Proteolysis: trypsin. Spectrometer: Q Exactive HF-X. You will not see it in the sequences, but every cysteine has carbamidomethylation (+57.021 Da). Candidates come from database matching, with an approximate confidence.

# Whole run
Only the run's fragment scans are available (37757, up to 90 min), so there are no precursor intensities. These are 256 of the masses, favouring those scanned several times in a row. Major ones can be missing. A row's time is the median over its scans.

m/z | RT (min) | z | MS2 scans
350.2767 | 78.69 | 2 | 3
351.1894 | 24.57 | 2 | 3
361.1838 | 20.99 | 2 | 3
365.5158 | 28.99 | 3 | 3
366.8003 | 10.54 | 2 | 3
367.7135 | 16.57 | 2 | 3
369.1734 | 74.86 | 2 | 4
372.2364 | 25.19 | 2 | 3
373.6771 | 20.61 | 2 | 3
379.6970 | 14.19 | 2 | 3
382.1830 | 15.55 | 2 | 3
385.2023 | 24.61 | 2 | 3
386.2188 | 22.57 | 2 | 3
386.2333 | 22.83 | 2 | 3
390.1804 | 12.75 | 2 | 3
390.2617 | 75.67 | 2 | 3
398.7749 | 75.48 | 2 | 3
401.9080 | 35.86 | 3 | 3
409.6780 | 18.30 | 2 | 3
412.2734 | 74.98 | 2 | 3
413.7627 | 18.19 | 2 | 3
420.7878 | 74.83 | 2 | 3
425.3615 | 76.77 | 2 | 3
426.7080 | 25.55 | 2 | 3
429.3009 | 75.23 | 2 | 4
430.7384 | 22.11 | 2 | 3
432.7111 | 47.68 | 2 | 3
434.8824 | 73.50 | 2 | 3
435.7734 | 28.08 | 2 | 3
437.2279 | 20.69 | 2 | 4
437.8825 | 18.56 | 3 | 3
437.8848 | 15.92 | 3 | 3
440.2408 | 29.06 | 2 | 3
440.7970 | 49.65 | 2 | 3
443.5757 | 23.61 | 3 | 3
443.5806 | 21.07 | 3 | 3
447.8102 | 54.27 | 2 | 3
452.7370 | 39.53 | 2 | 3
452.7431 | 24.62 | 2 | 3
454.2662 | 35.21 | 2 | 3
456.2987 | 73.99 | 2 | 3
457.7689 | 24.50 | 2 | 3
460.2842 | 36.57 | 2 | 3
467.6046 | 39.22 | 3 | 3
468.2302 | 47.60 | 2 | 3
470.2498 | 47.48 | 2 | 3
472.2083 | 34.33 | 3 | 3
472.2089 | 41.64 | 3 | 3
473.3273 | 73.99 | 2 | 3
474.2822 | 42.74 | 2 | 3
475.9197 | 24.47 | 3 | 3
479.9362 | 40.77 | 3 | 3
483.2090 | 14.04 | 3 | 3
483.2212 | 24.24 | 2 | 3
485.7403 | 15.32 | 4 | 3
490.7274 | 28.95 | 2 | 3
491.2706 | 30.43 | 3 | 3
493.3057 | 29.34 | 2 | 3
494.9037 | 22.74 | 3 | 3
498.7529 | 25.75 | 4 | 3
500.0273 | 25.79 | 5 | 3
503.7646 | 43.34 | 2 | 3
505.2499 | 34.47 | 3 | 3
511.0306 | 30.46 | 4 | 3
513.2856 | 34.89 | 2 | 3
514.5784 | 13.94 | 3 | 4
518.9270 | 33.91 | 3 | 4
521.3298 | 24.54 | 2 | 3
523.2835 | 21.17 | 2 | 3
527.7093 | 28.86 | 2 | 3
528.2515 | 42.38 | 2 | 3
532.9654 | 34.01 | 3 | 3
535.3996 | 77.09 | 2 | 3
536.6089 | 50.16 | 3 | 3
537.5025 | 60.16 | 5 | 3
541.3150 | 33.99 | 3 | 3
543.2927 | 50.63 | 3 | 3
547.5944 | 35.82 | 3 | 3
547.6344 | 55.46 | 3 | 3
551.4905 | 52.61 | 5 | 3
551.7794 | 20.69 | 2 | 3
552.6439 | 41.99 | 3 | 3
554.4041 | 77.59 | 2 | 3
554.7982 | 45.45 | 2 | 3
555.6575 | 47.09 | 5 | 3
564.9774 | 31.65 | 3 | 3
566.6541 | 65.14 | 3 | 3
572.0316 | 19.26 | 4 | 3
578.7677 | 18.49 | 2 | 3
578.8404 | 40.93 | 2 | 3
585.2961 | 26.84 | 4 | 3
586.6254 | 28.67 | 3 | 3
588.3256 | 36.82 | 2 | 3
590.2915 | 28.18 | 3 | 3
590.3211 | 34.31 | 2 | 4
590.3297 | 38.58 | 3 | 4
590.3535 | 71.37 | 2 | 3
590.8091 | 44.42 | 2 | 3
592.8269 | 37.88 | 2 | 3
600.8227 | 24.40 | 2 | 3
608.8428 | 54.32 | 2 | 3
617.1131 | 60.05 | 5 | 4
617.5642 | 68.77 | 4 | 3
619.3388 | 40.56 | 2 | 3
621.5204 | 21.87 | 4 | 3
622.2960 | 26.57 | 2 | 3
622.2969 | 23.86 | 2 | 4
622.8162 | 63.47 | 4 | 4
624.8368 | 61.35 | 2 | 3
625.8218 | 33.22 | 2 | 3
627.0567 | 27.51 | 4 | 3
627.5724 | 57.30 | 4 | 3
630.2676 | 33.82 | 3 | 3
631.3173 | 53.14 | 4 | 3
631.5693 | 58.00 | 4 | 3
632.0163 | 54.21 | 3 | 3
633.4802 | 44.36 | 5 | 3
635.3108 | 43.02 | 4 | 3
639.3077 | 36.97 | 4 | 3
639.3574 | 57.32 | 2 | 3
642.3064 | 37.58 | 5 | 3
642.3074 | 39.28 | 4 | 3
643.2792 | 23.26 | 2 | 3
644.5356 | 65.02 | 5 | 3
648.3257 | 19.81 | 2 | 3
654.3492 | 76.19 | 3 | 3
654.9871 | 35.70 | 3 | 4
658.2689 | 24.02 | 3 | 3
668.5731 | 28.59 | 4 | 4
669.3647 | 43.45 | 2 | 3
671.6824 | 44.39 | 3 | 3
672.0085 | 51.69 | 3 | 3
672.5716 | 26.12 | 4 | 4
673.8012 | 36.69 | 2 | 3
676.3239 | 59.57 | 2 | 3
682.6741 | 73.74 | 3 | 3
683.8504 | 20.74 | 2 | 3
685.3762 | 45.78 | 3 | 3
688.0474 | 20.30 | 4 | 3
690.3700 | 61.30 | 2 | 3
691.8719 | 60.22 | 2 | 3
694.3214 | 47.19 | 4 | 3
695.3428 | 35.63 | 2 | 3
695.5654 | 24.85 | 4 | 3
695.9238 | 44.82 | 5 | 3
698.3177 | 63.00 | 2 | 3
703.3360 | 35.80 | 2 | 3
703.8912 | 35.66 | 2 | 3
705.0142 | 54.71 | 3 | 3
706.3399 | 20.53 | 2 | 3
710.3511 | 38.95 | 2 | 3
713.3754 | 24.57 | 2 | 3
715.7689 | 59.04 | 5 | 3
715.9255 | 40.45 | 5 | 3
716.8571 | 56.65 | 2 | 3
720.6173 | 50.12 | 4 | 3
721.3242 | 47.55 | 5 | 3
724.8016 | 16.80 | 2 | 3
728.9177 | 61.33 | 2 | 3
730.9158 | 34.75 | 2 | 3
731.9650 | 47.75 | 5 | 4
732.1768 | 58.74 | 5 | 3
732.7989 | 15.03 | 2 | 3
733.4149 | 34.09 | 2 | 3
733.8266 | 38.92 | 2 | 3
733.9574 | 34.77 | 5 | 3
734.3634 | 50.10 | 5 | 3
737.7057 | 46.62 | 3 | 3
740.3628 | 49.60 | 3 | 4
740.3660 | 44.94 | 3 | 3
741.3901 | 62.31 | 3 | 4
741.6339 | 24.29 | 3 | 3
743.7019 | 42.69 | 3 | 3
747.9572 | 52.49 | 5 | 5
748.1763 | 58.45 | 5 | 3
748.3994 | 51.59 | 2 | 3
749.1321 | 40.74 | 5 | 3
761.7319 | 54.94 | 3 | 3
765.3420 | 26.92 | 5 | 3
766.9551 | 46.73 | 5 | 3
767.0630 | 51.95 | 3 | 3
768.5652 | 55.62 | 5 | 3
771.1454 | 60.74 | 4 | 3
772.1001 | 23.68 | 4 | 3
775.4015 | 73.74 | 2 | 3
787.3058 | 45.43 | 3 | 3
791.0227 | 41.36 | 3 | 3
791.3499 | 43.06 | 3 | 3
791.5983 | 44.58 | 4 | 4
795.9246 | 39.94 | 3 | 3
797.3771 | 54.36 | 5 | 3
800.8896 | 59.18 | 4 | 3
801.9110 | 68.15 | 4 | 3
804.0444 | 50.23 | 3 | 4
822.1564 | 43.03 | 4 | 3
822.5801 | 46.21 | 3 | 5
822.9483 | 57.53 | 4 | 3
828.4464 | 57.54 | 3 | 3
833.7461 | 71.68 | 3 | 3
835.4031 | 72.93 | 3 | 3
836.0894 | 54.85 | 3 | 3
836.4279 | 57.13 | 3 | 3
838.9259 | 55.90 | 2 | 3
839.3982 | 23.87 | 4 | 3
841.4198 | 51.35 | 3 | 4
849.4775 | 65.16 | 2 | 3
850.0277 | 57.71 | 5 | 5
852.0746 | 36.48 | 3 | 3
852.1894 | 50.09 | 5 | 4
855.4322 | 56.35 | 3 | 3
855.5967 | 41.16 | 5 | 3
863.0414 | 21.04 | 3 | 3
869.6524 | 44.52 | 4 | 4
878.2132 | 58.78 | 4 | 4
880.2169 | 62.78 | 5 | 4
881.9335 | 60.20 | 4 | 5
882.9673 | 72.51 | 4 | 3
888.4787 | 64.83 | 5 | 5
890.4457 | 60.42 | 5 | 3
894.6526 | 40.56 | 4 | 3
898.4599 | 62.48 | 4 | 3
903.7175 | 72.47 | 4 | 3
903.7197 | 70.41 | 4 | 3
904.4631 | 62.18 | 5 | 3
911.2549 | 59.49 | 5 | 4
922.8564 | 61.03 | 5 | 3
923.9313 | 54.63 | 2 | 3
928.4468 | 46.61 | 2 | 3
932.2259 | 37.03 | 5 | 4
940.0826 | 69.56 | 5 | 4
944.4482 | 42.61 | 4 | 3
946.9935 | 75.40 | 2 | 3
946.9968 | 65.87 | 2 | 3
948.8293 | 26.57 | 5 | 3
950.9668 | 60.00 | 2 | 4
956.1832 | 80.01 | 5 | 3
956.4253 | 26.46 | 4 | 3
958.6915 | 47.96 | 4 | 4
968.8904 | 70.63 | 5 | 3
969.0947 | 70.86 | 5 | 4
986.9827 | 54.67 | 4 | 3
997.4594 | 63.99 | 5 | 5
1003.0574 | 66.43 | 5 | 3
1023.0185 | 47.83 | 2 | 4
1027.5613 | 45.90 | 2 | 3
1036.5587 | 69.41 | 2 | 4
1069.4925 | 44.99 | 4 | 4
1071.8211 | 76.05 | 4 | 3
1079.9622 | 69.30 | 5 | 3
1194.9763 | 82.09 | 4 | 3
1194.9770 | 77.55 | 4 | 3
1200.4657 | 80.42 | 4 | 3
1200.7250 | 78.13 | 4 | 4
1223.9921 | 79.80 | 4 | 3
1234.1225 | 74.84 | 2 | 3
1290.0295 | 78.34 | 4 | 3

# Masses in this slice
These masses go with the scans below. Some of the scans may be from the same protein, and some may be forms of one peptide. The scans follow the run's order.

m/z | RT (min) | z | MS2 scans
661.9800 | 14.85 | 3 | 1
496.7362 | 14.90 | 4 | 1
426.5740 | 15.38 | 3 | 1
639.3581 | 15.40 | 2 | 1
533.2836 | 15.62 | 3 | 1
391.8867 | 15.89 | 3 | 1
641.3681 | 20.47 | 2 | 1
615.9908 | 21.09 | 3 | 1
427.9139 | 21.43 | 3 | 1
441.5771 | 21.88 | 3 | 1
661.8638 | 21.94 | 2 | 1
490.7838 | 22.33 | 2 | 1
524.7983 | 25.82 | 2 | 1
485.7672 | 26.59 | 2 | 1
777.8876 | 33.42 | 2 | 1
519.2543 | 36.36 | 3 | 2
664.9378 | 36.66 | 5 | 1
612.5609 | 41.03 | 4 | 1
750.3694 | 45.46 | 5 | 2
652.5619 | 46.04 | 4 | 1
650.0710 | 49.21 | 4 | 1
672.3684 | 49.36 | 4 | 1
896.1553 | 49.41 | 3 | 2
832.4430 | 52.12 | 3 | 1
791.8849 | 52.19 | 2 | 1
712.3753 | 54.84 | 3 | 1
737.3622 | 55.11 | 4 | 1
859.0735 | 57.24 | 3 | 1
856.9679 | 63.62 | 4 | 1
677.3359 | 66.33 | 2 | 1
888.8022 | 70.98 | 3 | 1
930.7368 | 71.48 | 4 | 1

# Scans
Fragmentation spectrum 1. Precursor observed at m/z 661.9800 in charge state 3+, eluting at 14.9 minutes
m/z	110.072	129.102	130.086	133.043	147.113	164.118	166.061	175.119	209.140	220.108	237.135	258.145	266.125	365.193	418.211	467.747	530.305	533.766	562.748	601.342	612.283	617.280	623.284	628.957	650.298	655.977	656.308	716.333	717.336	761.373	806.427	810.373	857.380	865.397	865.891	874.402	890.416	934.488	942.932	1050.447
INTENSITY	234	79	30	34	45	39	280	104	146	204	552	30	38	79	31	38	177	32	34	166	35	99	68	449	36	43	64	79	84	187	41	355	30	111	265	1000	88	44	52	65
Ions assigned:
y1 175.119
y5 530.305
y6 601.342
y7 761.373
y8 890.416
y9 1050.447
y14 2+ 810.373
y15 2+ 874.402
y16 2+ 942.932
y16 3+ 628.957
b2 237.135
b3 365.193
b7 806.427
b8 934.488
b8 2+ 467.747
b10 2+ 612.283
y15-H2O 2+ 865.397
y15-NH3 2+ 865.891
a2 209.140
precursor-H2O 3+ 655.977
precursor-NH3 3+ 656.308
internal-HQ 266.125
imm H 110.072
imm C(cam) 133.043
Candidates:
1. VHQGRVEQCECAGGQIR, near certain, 99%

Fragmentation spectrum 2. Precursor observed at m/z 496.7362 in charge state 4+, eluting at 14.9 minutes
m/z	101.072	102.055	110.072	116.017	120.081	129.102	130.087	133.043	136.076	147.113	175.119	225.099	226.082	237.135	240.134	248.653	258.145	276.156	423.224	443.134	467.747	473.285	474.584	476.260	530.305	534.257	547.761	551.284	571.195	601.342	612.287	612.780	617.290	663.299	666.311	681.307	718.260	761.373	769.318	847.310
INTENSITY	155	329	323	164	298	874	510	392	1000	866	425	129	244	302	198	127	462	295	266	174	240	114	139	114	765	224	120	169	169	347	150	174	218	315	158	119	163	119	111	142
The same neutral mass as scan 1, at another charge and at about the same time. Recurring here: scan 1's b2, b8 2+, b10 2+, y1, y5, y6 and y7.
Ions assigned:
y1 175.119
y4 473.285
y5 530.305
y6 601.342
y7 761.373
b2 237.135
b8 2+ 467.747
b9 2+ 547.761
b10 2+ 612.287
imm Q 101.072
imm E 102.055
imm H 110.072
imm C(cam) 133.043
Candidates:
1. VHQGRVEQCECAGGQIR, near certain, 99%

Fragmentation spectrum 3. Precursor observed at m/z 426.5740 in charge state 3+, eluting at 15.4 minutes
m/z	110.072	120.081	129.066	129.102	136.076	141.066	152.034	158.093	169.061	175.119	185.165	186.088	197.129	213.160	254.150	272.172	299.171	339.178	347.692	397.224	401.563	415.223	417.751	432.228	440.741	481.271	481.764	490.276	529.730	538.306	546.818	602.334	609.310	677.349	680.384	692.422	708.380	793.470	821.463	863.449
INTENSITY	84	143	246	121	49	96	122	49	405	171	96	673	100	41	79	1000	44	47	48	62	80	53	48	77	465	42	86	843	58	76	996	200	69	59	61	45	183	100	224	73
Ions assigned:
y1 175.119
y2 272.172
y5 2+ 347.692
y6 2+ 397.224
y7 2+ 440.741
y8 2+ 490.276
y9 2+ 546.818
b2 186.088
b3 299.171
y5-NH3 677.349
y5-NH3 2+ 339.178
y7-NH3 863.449
y7-NH3 2+ 432.228
y8-H2O 2+ 481.271
y8-NH3 2+ 481.764
y9-NH3 2+ 538.306
y10-NH3 2+ 602.334
b2-NH3 169.061
a2 158.093
internal-IV-CO 185.165
internal-IV 213.160
imm H 110.072
Candidates:
1. GQIVSVHREPR, near certain, 99%

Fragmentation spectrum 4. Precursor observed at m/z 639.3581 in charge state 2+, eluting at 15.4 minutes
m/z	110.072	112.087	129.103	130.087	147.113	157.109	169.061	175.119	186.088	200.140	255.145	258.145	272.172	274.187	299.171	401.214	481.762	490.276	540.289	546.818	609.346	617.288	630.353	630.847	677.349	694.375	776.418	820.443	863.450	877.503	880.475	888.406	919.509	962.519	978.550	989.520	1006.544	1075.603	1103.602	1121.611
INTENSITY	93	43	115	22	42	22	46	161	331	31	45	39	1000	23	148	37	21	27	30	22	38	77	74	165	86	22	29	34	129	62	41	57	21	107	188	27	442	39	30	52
The same neutral mass as scan 3, at another charge and at about the same time. Shared peaks include scan 3's b2, b3, y1, y2, y8 2+ and y9 2+.
Ions assigned:
y1 175.119
y2 272.172
y3 401.214
y5 694.375
y7 880.475
y8 2+ 490.276
y9 2+ 546.818
b2 186.088
b3 299.171
b8 877.503
b9 1006.544
b10 1103.602
y1-H2O 157.109
y2-NH3 255.145
y4-NH3 540.289
y5-NH3 677.349
y6-NH3 776.418
y7-NH3 863.450
y8-NH3 962.519
y8-NH3 2+ 481.762
y9-NH3 1075.603
b2-NH3 169.061
b9-NH3 989.520
a9 978.550
precursor-H2O 2+ 630.353
precursor-NH3 2+ 630.847
imm H 110.072
imm R-NH3 112.087
Candidates:
1. GQIVSVHREPR, near certain, 99%

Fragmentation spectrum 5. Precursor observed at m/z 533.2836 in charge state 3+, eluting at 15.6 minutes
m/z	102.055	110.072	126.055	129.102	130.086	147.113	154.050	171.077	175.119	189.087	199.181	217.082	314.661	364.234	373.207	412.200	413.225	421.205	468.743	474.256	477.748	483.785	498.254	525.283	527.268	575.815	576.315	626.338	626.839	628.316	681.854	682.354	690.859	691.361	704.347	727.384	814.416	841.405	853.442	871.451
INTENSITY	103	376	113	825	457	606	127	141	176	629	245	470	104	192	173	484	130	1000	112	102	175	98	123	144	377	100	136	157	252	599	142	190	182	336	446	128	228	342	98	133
Ions assigned:
y1 175.119
y3 413.225
y4 527.268
y5 628.316
y5 2+ 314.661
y6 727.384
y7 814.416
b9 871.451
b9-H2O 853.442
imm E 102.055
imm H 110.072
Candidates:
1. AGPTSKEISVTNTHR, very likely, 90%

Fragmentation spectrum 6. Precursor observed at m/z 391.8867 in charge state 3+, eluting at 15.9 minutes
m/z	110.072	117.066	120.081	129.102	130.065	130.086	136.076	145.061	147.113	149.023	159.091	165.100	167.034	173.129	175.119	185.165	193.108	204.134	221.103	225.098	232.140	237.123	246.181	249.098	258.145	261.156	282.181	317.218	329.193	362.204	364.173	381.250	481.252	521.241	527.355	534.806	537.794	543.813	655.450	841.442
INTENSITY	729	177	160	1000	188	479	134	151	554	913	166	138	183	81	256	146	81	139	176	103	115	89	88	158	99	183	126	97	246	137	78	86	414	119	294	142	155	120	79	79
Ions assigned:
y1 147.113
y2 246.181
y3 317.218
y5 527.355
y6 655.450
y11 2+ 543.813
b2 145.061
y1-H2O 129.102
y1-NH3 130.086
y11-H2O 2+ 534.806
a2 117.066
internal-PLA 282.181
internal-PLAV 381.250
Candidates:
1. SGTDSAKPLAVK, near certain, 99%

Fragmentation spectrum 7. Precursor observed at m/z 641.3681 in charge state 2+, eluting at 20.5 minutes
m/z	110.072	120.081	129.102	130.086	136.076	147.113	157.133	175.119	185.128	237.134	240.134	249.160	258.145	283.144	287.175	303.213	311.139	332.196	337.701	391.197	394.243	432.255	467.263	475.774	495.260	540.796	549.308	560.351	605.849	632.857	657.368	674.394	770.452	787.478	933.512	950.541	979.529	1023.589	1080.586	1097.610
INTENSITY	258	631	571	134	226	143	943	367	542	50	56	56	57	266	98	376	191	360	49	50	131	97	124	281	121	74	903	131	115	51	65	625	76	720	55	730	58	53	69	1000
Ions assigned:
y1 175.119
y2 303.213
y3 432.255
y4 560.351
y5 674.394
y5 2+ 337.701
y6 787.478
y6 2+ 394.243
y7 950.541
y7 2+ 475.774
y8 1097.610
y8 2+ 549.308
y9 2+ 605.849
b2 185.128
b3 332.196
b4 495.260
b8 979.529
y5-NH3 657.368
y6-NH3 770.452
y7-NH3 933.512
y7-NH3 2+ 467.263
y8-NH3 1080.586
y8-NH3 2+ 540.796
a2 157.133
precursor-NH3 2+ 632.857
internal-KE-H2O 240.134
internal-KE 258.145
internal-FY-CO 283.144
internal-FY 311.139
internal-YIN 391.197
imm F 120.081
imm Y 136.076
Candidates:
1. AIFYINKEKR, near certain, 99%

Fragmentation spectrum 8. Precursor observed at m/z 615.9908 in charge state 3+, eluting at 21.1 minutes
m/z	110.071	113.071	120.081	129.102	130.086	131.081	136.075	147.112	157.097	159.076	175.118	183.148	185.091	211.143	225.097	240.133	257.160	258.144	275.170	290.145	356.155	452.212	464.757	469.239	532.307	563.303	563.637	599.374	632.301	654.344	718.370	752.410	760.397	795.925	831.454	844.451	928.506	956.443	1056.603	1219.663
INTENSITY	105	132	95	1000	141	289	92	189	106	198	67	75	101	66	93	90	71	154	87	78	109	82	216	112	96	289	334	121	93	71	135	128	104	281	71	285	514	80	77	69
Ions assigned:
y1 147.112
y2 275.170
y4 532.307
y6 718.370
y7 831.454
y8 928.506
y8 2+ 464.757
y9 1056.603
y10 1219.663
y13 2+ 752.410
y14 2+ 795.925
y15 2+ 844.451
y15 3+ 563.303
b2 159.076
y1-H2O 129.102
y1-NH3 130.086
y2-H2O 257.160
y2-NH3 258.144
a2 131.081
internal-PS-CO 157.097
internal-PL-CO 183.148
internal-PS 185.091
internal-PL 211.143
internal-PSGN 356.155
internal-PSGNL 469.239
internal-PSGNLY 632.301
internal-PLADEK 654.344
imm Y 136.075
y15 3+ 13C 563.637
Candidates:
1. GTPSGNLYKPLADEKQK, very likely, 90%

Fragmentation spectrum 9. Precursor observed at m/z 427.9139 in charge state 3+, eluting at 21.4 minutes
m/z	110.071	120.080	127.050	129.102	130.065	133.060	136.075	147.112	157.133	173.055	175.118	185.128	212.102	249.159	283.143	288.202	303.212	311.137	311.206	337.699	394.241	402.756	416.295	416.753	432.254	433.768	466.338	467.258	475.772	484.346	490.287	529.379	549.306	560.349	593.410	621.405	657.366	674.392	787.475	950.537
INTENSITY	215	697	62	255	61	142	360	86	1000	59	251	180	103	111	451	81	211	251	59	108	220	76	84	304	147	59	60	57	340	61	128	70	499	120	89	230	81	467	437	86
The same neutral mass as scan 7, at another charge. The peaks in common include scan 7's y4, y5, y5 2+, y6, y6 2+, y7, y7 2+ and y8 2+.
Ions assigned:
y1 175.118
y2 303.212
y3 432.254
y4 560.349
y5 674.392
y5 2+ 337.699
y6 787.475
y6 2+ 394.241
y7 950.537
y7 2+ 475.772
y8 2+ 549.306
b2 185.128
y5-NH3 657.366
y7-NH3 2+ 467.258
a2 157.133
internal-FY-CO 283.143
internal-FY 311.137
imm F 120.080
imm Y 136.075
Candidates:
1. AIFYINKEKR, near certain, 99%

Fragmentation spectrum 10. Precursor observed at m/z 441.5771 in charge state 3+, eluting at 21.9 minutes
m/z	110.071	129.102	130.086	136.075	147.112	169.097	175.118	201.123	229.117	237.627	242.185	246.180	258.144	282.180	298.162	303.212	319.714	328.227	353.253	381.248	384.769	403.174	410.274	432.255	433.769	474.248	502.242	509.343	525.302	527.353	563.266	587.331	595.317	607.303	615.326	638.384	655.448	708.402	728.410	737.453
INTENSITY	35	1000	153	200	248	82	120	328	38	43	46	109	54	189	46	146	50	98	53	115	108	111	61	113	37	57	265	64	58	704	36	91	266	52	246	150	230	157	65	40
Ions assigned:
y1 175.118
y2 303.212
y3 432.255
y4 595.317
y4 2+ 298.162
y5 708.402
b3 403.174
b4 502.242
b5 615.326
b6 728.410
a4 474.248
a5 587.331
imm Y 136.075
Candidates:
1. MRDVILYEKR, very likely, 90%

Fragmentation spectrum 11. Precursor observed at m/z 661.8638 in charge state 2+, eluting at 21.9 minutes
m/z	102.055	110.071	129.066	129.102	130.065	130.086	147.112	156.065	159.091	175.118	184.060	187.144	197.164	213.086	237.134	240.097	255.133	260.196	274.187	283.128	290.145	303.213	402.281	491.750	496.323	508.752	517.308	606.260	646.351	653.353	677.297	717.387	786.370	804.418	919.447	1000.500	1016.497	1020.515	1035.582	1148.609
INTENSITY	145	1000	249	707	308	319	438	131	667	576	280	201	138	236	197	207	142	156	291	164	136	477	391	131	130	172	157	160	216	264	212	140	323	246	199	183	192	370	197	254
Ions assigned:
y1 175.118
y2 303.213
y8 1035.582
b8 1020.515
b9 1148.609
precursor-NH3 2+ 653.353
imm E 102.055
Candidates:
1. MRDVILYEKR, very likely, 90%

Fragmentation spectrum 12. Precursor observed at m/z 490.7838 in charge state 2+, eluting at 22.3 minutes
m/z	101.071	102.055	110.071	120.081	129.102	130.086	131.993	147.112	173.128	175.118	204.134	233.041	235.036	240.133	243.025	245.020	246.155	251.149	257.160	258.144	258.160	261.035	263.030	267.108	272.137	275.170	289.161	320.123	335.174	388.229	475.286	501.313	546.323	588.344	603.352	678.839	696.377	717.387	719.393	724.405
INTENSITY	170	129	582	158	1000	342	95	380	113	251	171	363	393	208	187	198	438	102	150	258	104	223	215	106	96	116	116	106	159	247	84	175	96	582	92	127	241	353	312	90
Ions assigned:
y1 147.112
y2 204.134
y3 335.174
y6 724.405
b2 257.160
y1-H2O 129.102
y1-NH3 130.086
b2-NH3 240.133
imm Q 101.071
Candidates:
1. KQYLIMGK, near certain, 99%

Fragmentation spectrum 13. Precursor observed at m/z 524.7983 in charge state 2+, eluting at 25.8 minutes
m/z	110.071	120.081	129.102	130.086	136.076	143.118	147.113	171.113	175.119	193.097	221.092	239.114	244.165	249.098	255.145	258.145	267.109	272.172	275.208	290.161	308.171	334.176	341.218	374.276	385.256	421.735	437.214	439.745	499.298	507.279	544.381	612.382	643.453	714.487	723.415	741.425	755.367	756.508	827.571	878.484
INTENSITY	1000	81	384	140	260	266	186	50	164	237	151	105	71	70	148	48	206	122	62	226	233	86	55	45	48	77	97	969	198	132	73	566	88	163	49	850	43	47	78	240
Ions assigned:
y1 175.119
y2 272.172
y3 385.256
y4 499.298
y5 612.382
y6 741.425
y7 878.484
y7 2+ 439.745
b2 171.113
b3 308.171
b4 437.214
y2-NH3 255.145
y6-H2O 723.415
b3-H2O 290.161
a2 143.118
internal-HE-CO 239.114
internal-HE-H2O 249.098
internal-HE 267.109
internal-LNL 341.218
imm H 110.071
Candidates:
1. GIHELNLPR, near certain, 99%

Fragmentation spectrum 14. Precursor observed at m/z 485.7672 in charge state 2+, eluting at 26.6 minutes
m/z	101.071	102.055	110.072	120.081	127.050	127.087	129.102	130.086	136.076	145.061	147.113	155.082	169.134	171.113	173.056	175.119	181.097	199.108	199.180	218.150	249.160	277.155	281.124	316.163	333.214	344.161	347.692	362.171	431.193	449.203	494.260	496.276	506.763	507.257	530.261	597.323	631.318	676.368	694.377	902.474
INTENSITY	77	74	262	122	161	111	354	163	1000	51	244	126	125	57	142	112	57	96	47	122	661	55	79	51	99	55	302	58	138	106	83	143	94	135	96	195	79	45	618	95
Ions assigned:
y1 147.113
y3 333.214
y4 496.276
y5 597.323
y6 694.377
y6 2+ 347.692
b2 277.155
y1-H2O 129.102
y1-NH3 130.086
y6-H2O 676.368
a2 249.160
internal-PT-CO 171.113
internal-PT-H2O 181.097
internal-PT 199.108
internal-YPT-H2O 344.161
internal-YPT 362.171
internal-PTYS 449.203
imm Y 136.076
Candidates:
1. LYPTYSVK, near certain, 99%

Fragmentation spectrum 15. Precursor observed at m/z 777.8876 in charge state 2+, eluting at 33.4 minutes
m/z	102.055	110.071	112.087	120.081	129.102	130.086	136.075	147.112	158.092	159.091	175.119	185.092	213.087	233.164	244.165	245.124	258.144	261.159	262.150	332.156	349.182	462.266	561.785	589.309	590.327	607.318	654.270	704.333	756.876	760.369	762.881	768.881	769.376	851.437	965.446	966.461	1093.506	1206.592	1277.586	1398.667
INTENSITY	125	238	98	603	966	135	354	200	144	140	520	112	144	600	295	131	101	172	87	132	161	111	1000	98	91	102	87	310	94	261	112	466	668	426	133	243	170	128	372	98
Ions assigned:
y1 175.119
y2 262.150
y3 349.182
y4 462.266
y5 590.327
y7 851.437
y8 966.461
y9 2+ 561.785
b2 261.159
b5 589.309
b6 704.333
b8 965.446
b9 1093.506
b10 1206.592
y1-NH3 158.092
y2-NH3 245.124
y3-NH3 332.156
y11-NH3 1277.586
a2 233.164
precursor-H2O 2+ 768.881
precursor-NH3 2+ 769.376
imm R-NH3 112.087
imm F 120.081
Candidates:
1. FLGDRDFNQLSSR, near certain, 99%

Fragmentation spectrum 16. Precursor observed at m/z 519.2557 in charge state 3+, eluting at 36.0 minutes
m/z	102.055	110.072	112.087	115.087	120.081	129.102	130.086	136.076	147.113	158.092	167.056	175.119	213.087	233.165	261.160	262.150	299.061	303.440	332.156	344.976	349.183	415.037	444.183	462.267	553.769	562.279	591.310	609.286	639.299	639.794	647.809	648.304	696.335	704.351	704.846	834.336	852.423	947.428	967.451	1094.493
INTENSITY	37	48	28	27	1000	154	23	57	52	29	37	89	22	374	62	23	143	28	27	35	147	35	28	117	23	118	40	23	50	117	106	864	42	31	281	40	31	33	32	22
Against scan 15, the neutral mass is about 0.98 Da heavier. Recurring here: scan 15's b2, y1, y2, y3 and y4. Shifted by that mass, divided by the ion's charge: scan 15's b9 to 1094.493, y5 to 591.310, y7 to 852.423, y8 to 967.451, y9 2+ to 562.279.
Ions assigned:
y1 175.119
y2 262.150
y3 349.183
y4 462.267
y5 591.310
y7 852.423
y8 967.451
y9 2+ 562.279
y11 2+ 648.304
y12 2+ 704.846
b2 261.160
b9 1094.493
b11 2+ 647.809
y1-NH3 158.092
y3-NH3 332.156
y9-NH3 2+ 553.769
y11-NH3 2+ 639.794
y12-NH3 2+ 696.335
b11-NH3 2+ 639.299
a2 233.165
internal-GDRD 444.183
imm R-NH3 112.087
imm F 120.081
Candidates:
1. FLGDRDFNQ[Deamidated]LSSR, very likely, 95%

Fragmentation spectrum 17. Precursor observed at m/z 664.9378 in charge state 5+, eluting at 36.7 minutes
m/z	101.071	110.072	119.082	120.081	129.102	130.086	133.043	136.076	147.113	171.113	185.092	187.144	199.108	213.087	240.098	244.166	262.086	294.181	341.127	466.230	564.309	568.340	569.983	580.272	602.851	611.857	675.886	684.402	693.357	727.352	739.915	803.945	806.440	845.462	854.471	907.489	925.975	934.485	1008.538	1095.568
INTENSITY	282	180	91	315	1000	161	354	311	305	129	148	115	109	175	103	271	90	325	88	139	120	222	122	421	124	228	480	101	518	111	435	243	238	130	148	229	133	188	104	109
Ions assigned:
y1 147.113
y2 294.181
y4 466.230
y5 580.272
y6 693.357
y7 806.440
y8 907.489
y9 1008.538
y10 1095.568
y13 2+ 727.352
b10 2+ 568.340
b11 2+ 611.857
b12 2+ 675.886
b13 2+ 739.915
b14 2+ 803.945
b15 2+ 854.471
b15 3+ 569.983
b16 2+ 934.485
y1-H2O 129.102
y1-NH3 130.086
b11-H2O 2+ 602.851
b15-H2O 2+ 845.462
b16-NH3 2+ 925.975
internal-PT-CO 171.113
internal-PT 199.108
internal-TC 262.086
imm Q 101.071
imm H 110.072
imm F 120.081
imm C(cam) 133.043
Candidates:
1. KGHVLFRPTVSQQQTCPTCSTTLLNGDFK, near certain, 99%

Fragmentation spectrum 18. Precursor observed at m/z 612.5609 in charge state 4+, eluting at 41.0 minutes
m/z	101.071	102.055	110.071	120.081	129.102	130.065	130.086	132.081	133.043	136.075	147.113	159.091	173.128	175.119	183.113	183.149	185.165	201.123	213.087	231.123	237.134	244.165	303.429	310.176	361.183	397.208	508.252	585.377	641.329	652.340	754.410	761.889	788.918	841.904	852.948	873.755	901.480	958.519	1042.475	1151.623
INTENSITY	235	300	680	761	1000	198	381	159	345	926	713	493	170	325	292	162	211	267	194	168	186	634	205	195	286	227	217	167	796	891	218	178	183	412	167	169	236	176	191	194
Ions assigned:
y1 147.113
y2 310.176
y3 397.208
y5 641.329
y6 754.410
y7 901.480
y9 1151.623
y12 2+ 761.889
y13 2+ 841.904
b6 652.340
y1-H2O 129.102
y1-NH3 130.086
internal-HV 237.134
internal-EQHL 508.252
imm Q 101.071
imm E 102.055
imm H 110.071
imm F 120.081
imm C(cam) 133.043
imm Y 136.075
Candidates:
1. KHVSEAICNEQHLFLPFSYK, near certain, 99%

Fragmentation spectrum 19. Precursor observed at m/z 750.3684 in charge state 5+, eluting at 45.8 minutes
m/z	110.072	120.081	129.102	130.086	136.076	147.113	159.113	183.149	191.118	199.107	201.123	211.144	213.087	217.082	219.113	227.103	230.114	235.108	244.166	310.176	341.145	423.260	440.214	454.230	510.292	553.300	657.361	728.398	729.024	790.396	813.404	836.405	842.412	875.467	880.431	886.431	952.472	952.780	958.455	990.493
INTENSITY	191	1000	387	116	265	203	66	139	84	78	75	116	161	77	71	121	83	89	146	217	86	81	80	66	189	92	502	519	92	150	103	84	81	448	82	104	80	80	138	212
Ions assigned:
y1 147.113
y2 310.176
y3 423.260
y4 510.292
y5 657.361
y6 728.398
y7 875.467
y8 990.493
b2 211.144
b4 454.230
b5 553.300
b17 2+ 952.472
b20 3+ 729.024
b22 3+ 790.396
b25 3+ 886.431
b27 3+ 958.455
y1-H2O 129.102
y1-NH3 130.086
a2 183.149
internal-FA-CO 191.118
internal-TP 199.107
internal-VT 201.123
internal-TD 217.082
internal-FA 219.113
internal-PE 227.103
internal-FS 235.108
internal-PEN 341.145
internal-PENV 440.214
imm H 110.072
imm F 120.081
imm Y 136.076
Candidates:
1. LPENVTPEEQHKVTSVDGHSLASSNTDFAFSLYK, very likely, 90%

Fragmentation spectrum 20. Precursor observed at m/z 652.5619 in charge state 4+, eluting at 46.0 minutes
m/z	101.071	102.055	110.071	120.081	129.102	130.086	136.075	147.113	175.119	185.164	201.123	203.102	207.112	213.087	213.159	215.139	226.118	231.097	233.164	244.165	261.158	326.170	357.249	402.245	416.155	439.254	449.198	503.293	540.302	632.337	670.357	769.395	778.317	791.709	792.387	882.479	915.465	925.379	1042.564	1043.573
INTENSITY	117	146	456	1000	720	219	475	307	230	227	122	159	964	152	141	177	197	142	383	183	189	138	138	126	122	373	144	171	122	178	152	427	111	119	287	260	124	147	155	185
Ions assigned:
y1 175.119
y4 503.293
y5 632.337
y6 769.395
y7 882.479
y11 2+ 670.357
y13 2+ 792.387
y15 2+ 915.465
y19 3+ 791.709
b6 778.317
b7 925.379
a2 207.112
internal-VT 201.123
internal-ET-CO 203.102
internal-ET-H2O 213.087
internal-ET 231.097
internal-DYH 416.155
imm Q 101.071
imm E 102.055
imm H 110.071
imm F 120.081
imm Y 136.075
Candidates:
1. SFDYHQFVDETNNKIHEVTQR, near certain, 99%

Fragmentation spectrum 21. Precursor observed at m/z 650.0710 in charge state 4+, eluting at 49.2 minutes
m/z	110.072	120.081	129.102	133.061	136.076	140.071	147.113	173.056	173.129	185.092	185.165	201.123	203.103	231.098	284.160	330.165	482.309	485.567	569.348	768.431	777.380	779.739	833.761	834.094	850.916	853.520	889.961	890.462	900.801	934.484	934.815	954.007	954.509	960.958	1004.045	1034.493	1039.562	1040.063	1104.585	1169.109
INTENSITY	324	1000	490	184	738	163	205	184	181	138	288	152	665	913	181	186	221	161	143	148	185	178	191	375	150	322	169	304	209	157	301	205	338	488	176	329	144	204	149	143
Ions assigned:
y1 133.061
b13 3+ 485.567
b14 2+ 777.380
b15 2+ 850.916
b17 2+ 960.958
b18 2+ 1034.493
y2-NH3 173.056
a2 201.123
imm H 110.072
imm F 120.081
imm Y 136.076
Candidates:
1. LDREESEKGTTHAVFYGFLLNGN, very likely, 90%

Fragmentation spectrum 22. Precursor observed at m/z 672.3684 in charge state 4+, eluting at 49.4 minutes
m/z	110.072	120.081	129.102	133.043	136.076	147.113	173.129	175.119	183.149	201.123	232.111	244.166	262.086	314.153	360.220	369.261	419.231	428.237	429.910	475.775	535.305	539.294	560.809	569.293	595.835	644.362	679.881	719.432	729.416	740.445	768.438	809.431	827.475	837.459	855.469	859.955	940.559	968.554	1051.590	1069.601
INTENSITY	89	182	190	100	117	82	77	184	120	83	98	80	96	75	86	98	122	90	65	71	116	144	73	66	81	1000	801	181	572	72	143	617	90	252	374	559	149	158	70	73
Ions assigned:
y1 175.119
y5 719.432
y5 2+ 360.220
y9 2+ 539.294
y10 2+ 595.835
y11 2+ 644.362
y11 3+ 429.910
y12 2+ 679.881
y13 2+ 729.416
y14 2+ 809.431
y15 2+ 859.955
b3 369.261
b8 768.438
b9 855.469
b9 2+ 428.237
b10 968.554
b11 1069.601
b11 2+ 535.305
b9-H2O 837.459
b9-H2O 2+ 419.231
b10-H2O 2+ 475.775
b11-H2O 1051.590
a8 740.445
a9 827.475
a10 940.559
internal-SL-CO 173.129
internal-SL 201.123
internal-TC 262.086
internal-PLSGVD 569.293
imm F 120.081
imm C(cam) 133.043
Candidates:
1. VLRPGSSASLTCVAPLSGVDFQLRR, near certain, 99%

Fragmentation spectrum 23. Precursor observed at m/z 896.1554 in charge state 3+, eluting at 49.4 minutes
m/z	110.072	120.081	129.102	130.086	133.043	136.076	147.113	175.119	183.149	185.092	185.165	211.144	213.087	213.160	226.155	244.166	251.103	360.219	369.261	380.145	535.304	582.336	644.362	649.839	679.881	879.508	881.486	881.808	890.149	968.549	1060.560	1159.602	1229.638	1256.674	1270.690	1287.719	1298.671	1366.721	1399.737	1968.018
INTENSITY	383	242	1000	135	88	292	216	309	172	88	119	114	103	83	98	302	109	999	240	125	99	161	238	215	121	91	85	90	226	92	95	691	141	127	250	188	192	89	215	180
The same neutral mass as scan 22, at another charge and at about the same time. Shared peaks include scan 22's b3, b10, b11 2+, y1, y5 2+, y11 2+ and y12 2+.
Ions assigned:
y1 175.119
y5 2+ 360.219
y11 1287.719
y11 2+ 644.362
y12 2+ 679.881
y22 2+ 1159.602
b2 213.160
b3 369.261
b10 968.549
b11 2+ 535.304
b12 1229.638
b14 1399.737
b20 1968.018
b24 2+ 1256.674
y9-NH3 1060.560
y11-NH3 1270.690
a2 185.165
precursor-H2O 3+ 890.149
internal-PL-CO 183.149
internal-PL 211.144
imm F 120.081
imm C(cam) 133.043
Candidates:
1. VLRPGSSASLTCVAPLSGVDFQLRR, very likely, 90%

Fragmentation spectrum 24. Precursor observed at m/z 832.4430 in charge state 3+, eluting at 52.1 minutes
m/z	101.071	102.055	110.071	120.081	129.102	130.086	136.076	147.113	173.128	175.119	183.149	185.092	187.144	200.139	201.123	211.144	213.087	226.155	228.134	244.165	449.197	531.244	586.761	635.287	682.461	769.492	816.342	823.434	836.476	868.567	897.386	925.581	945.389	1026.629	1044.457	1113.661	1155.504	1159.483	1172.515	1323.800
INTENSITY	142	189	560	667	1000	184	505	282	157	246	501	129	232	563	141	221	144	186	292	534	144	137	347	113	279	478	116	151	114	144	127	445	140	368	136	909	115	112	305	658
Ions assigned:
y1 175.119
y6 682.461
y7 769.492
y8 868.567
y9 925.581
y10 1026.629
y11 1113.661
y13 1323.800
b2 228.134
b7 897.386
b7 2+ 449.197
b8 1044.457
b9 1172.515
b9 2+ 586.761
b10 2+ 635.287
a2 200.139
internal-IS-CO 173.128
internal-PI-CO 183.149
internal-SP 185.092
internal-IS 201.123
internal-PI 211.144
imm Q 101.071
imm E 102.055
imm H 110.071
imm F 120.081
Candidates:
1. NLEKCDHFQPISTGVSPLALIR, near certain, 99%

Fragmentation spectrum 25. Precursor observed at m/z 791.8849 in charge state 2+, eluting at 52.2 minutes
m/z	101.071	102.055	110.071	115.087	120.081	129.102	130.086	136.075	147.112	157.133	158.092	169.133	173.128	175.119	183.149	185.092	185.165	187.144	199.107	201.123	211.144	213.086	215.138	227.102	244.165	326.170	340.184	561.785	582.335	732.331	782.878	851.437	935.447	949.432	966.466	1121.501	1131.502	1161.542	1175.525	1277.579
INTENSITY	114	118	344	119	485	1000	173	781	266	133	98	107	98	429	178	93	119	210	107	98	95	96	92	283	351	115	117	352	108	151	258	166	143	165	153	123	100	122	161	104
Ions assigned:
y1 175.119
y7 851.437
y8 966.466
y9 2+ 561.785
b6 732.331
b9 1121.501
y1-NH3 158.092
y8-NH3 949.432
y11-NH3 1277.579
precursor-H2O 2+ 782.878
imm Q 101.071
imm F 120.081
Candidates:
1. [Formyl]-FLGDRDFNQLSSR, long shot, 35%

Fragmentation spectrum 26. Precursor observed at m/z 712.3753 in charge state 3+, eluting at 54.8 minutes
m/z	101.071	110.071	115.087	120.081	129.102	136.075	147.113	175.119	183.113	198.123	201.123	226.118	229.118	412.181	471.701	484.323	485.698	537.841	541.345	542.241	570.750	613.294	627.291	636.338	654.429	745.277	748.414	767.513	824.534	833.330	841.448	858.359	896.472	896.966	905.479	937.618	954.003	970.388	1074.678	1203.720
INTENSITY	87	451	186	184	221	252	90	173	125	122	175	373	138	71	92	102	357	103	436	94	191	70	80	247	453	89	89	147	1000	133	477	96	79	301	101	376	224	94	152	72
Ions assigned:
y1 175.119
y4 484.323
y5 541.345
y6 654.429
y7 767.513
y8 824.534
y9 937.618
y10 1074.678
y10 2+ 537.841
y11 1203.720
y13 2+ 748.414
y15 2+ 841.448
y16 2+ 905.479
y17 2+ 954.003
y17 3+ 636.338
b2 229.118
y16-H2O 2+ 896.472
y16-NH3 2+ 896.966
a2 201.123
internal-PQ-CO 198.123
internal-PQ 226.118
internal-PQGE 412.181
imm Q 101.071
imm H 110.071
imm Y 136.075
Candidates:
1. LDPQGEYEEHLGILGPVIR, near certain, 99%

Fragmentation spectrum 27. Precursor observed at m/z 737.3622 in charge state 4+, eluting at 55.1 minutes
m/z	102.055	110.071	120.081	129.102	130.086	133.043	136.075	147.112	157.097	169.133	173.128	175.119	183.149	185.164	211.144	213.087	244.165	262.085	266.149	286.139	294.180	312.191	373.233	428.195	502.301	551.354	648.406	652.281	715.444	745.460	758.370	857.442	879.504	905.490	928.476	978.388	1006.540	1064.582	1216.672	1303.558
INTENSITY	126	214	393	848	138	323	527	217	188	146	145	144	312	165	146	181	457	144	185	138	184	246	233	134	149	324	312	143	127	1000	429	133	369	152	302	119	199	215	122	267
Ions assigned:
y1 147.112
y2 244.165
y5 551.354
y6 648.406
y7 745.460
y7 2+ 373.233
y8 905.490
y9 1006.540
y11 1216.672
b2 262.085
b8 978.388
b11 1303.558
b11 2+ 652.281
y1-H2O 129.102
y1-NH3 130.086
a1 133.043
internal-LP-CO 183.149
internal-LP 211.144
internal-PD 213.087
internal-PIT-H2O 294.180
internal-PIT 312.191
internal-PVCA 428.195
internal-PPPPI 502.301
imm E 102.055
Candidates:
1. CTEEGKWSPDLPVCAPITCPPPPIPK, very likely, 90%
Apparently also in the isolation window: GVEFLAVPSTYYK (2+, m/z 737.38): b2 157.097, b3 286.139, y6 758.370, y7 857.442, y8 928.476

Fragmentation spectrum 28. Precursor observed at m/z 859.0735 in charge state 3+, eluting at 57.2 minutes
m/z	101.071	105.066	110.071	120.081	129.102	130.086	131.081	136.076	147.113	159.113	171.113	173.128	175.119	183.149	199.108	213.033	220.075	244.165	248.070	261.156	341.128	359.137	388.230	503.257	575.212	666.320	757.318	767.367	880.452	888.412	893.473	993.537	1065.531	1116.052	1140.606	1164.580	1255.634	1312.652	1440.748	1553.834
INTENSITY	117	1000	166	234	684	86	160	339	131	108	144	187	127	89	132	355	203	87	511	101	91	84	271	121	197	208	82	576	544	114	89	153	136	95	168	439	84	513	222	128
Ions assigned:
y1 175.119
y3 388.230
y4 503.257
y5 666.320
y6 767.367
y7 880.452
y8 993.537
y9 1140.606
y10 1255.634
y11 1312.652
y12 1440.748
y13 1553.834
y18 2+ 1065.531
y19 2+ 1116.052
y20 2+ 1164.580
b2 248.070
a2 220.075
internal-PT-CO 171.113
internal-PT 199.108
internal-CPT-H2O 341.128
internal-CPT 359.137
internal-PTCTD 575.212
imm F 120.081
imm Y 136.076
Candidates:
1. SCPTCTDSLLKGDFIITYDVNR, near certain, 99%

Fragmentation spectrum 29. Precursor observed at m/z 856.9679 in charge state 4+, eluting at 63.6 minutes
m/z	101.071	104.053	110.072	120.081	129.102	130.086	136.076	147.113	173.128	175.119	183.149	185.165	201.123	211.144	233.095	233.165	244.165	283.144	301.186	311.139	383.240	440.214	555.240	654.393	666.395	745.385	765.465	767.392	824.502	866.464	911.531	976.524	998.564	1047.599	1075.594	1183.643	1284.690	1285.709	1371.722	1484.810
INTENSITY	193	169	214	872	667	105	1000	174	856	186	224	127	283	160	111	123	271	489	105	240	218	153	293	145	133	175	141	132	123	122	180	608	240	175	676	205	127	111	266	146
Ions assigned:
y1 147.113
y3 383.240
y6 654.393
y8 824.502
y9 911.531
y10 998.564
y12 1183.643
y13 1284.690
y14 1371.722
y15 1484.810
b2 311.139
b8 976.524
b9 1075.594
y1-H2O 129.102
y1-NH3 130.086
a2 283.144
a9 1047.599
internal-LS-CO 173.128
internal-PI-CO 183.149
internal-LS 201.123
internal-PI 211.144
internal-PLND 440.214
internal-PLNDD 555.240
imm Q 101.071
imm H 110.072
imm F 120.081
imm Y 136.076
Candidates:
1. YFLGRPIEVPLNDDLVVLSTGQSSGLATVHVK, very likely, 90%

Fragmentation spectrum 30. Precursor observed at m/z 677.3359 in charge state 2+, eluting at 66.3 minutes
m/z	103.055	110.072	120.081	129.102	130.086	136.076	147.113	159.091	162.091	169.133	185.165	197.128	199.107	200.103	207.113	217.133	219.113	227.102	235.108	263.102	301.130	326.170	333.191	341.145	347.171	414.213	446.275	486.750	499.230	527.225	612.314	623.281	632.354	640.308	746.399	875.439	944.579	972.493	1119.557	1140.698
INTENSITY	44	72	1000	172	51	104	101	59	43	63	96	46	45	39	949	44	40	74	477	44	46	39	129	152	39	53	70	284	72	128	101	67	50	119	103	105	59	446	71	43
Ions assigned:
y1 147.113
y2 333.191
y3 446.275
y4 632.354
y5 746.399
y6 875.439
y7 972.493
y7 2+ 486.750
y8 1119.557
b2 235.108
y1-H2O 129.102
y1-NH3 130.086
a2 207.113
internal-PE-CO 199.107
internal-PE 227.102
internal-NW 301.130
internal-PEN 341.145
internal-NWL 414.213
internal-PENW 527.225
internal-PENWL 640.308
imm F 120.081
imm W 159.091
Candidates:
1. SFFPENWLWK, near certain, 99%

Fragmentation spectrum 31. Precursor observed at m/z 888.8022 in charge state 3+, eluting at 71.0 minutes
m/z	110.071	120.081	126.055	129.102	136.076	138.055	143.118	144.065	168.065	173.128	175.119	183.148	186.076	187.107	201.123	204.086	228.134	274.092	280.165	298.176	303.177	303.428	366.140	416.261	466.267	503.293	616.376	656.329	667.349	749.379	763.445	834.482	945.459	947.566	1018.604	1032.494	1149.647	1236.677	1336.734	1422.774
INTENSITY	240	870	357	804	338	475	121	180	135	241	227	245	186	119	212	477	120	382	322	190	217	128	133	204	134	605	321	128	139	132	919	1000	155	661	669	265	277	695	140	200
Ions assigned:
y1 175.119
y3 303.177
y4 416.261
y5 503.293
y6 616.376
y7 763.445
y8 834.482
y9 947.566
y10 1018.604
y11 1149.647
y12 1236.677
y14 1422.774
b6 667.349
b8 945.459
b9 1032.494
b12-H2O 2+ 656.329
b14-H2O 2+ 749.379
internal-LS-CO 173.128
internal-SV 187.107
internal-LS 201.123
internal-SPL-H2O 280.165
internal-SPL 298.176
imm F 120.081
Candidates:
1. NPNKNVMFSPLSVSMALAFLSLGAR, near certain, 99%

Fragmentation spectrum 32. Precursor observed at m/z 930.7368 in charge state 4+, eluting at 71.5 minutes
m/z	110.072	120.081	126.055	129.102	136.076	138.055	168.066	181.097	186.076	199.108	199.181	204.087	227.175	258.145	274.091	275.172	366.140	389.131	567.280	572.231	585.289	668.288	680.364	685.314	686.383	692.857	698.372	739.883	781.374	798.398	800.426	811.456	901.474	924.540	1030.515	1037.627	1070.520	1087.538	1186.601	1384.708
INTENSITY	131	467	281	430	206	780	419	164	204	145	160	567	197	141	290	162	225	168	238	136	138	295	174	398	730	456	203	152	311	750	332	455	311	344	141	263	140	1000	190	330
Ions assigned:
y2 275.172
y6 686.383
y7 800.426
y8 901.474
y9 1030.515
y10 1087.538
y11 1186.601
y13 1384.708
y13 2+ 692.857
b5 572.231
b6 685.314
b7 798.398
y1-H2O 129.102
y2-NH3 258.145
y10-NH3 1070.520
y11-NH3 2+ 585.289
b6-NH3 668.288
b7-NH3 781.374
internal-PT-H2O 181.097
internal-PT 199.108
internal-LL-CO 199.181
internal-LL 227.175
internal-TDGD 389.131
Candidates:
1. ANQEELLPEGSITLIILLTDGDPTVGETNPSNIQK, very likely, 90%

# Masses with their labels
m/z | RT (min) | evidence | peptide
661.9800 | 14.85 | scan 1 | VHQGRVEQCECAGGQIR
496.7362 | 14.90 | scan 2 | VHQGRVEQCECAGGQIR
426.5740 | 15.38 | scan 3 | GQIVSVHREPR
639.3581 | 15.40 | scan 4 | GQIVSVHREPR
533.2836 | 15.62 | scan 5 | AGPTSKEISVTNTHR
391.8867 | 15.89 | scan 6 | SGTDSAKPLAVK
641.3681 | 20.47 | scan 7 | AIFYINKEKR
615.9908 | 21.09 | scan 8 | GTPSGNLYKPLADEKQK
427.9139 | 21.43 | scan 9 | AIFYINKEKR
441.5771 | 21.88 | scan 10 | MRDVILYEKR
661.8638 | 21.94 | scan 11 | MRDVILYEKR
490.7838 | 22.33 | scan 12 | KQYLIMGK
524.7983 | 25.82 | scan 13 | GIHELNLPR
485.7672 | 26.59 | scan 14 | LYPTYSVK
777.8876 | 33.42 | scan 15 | FLGDRDFNQLSSR
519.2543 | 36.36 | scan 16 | FLGDRDFNQ[Deamidated]LSSR
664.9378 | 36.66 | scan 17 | KGHVLFRPTVSQQQTCPTCSTTLLNGDFK
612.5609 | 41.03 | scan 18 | KHVSEAICNEQHLFLPFSYK
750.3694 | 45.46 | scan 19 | LPENVTPEEQHKVTSVDGHSLASSNTDFAFSLYK
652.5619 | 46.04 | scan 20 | SFDYHQFVDETNNKIHEVTQR
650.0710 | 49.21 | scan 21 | LDREESEKGTTHAVFYGFLLNGN
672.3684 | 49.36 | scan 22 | VLRPGSSASLTCVAPLSGVDFQLRR
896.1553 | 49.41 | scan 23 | VLRPGSSASLTCVAPLSGVDFQLRR
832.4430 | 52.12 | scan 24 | NLEKCDHFQPISTGVSPLALIR
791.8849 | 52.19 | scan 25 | [Formyl]-FLGDRDFNQLSSR (only a guess)
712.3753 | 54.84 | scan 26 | LDPQGEYEEHLGILGPVIR
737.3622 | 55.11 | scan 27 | CTEEGKWSPDLPVCAPITCPPPPIPK
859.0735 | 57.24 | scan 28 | SCPTCTDSLLKGDFIITYDVNR
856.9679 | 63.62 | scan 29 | YFLGRPIEVPLNDDLVVLSTGQSSGLATVHVK
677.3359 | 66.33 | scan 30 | SFFPENWLWK
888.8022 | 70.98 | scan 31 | NPNKNVMFSPLSVSMALAFLSLGAR
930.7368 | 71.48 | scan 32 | ANQEELLPEGSITLIILLTDGDPTVGETNPSNIQK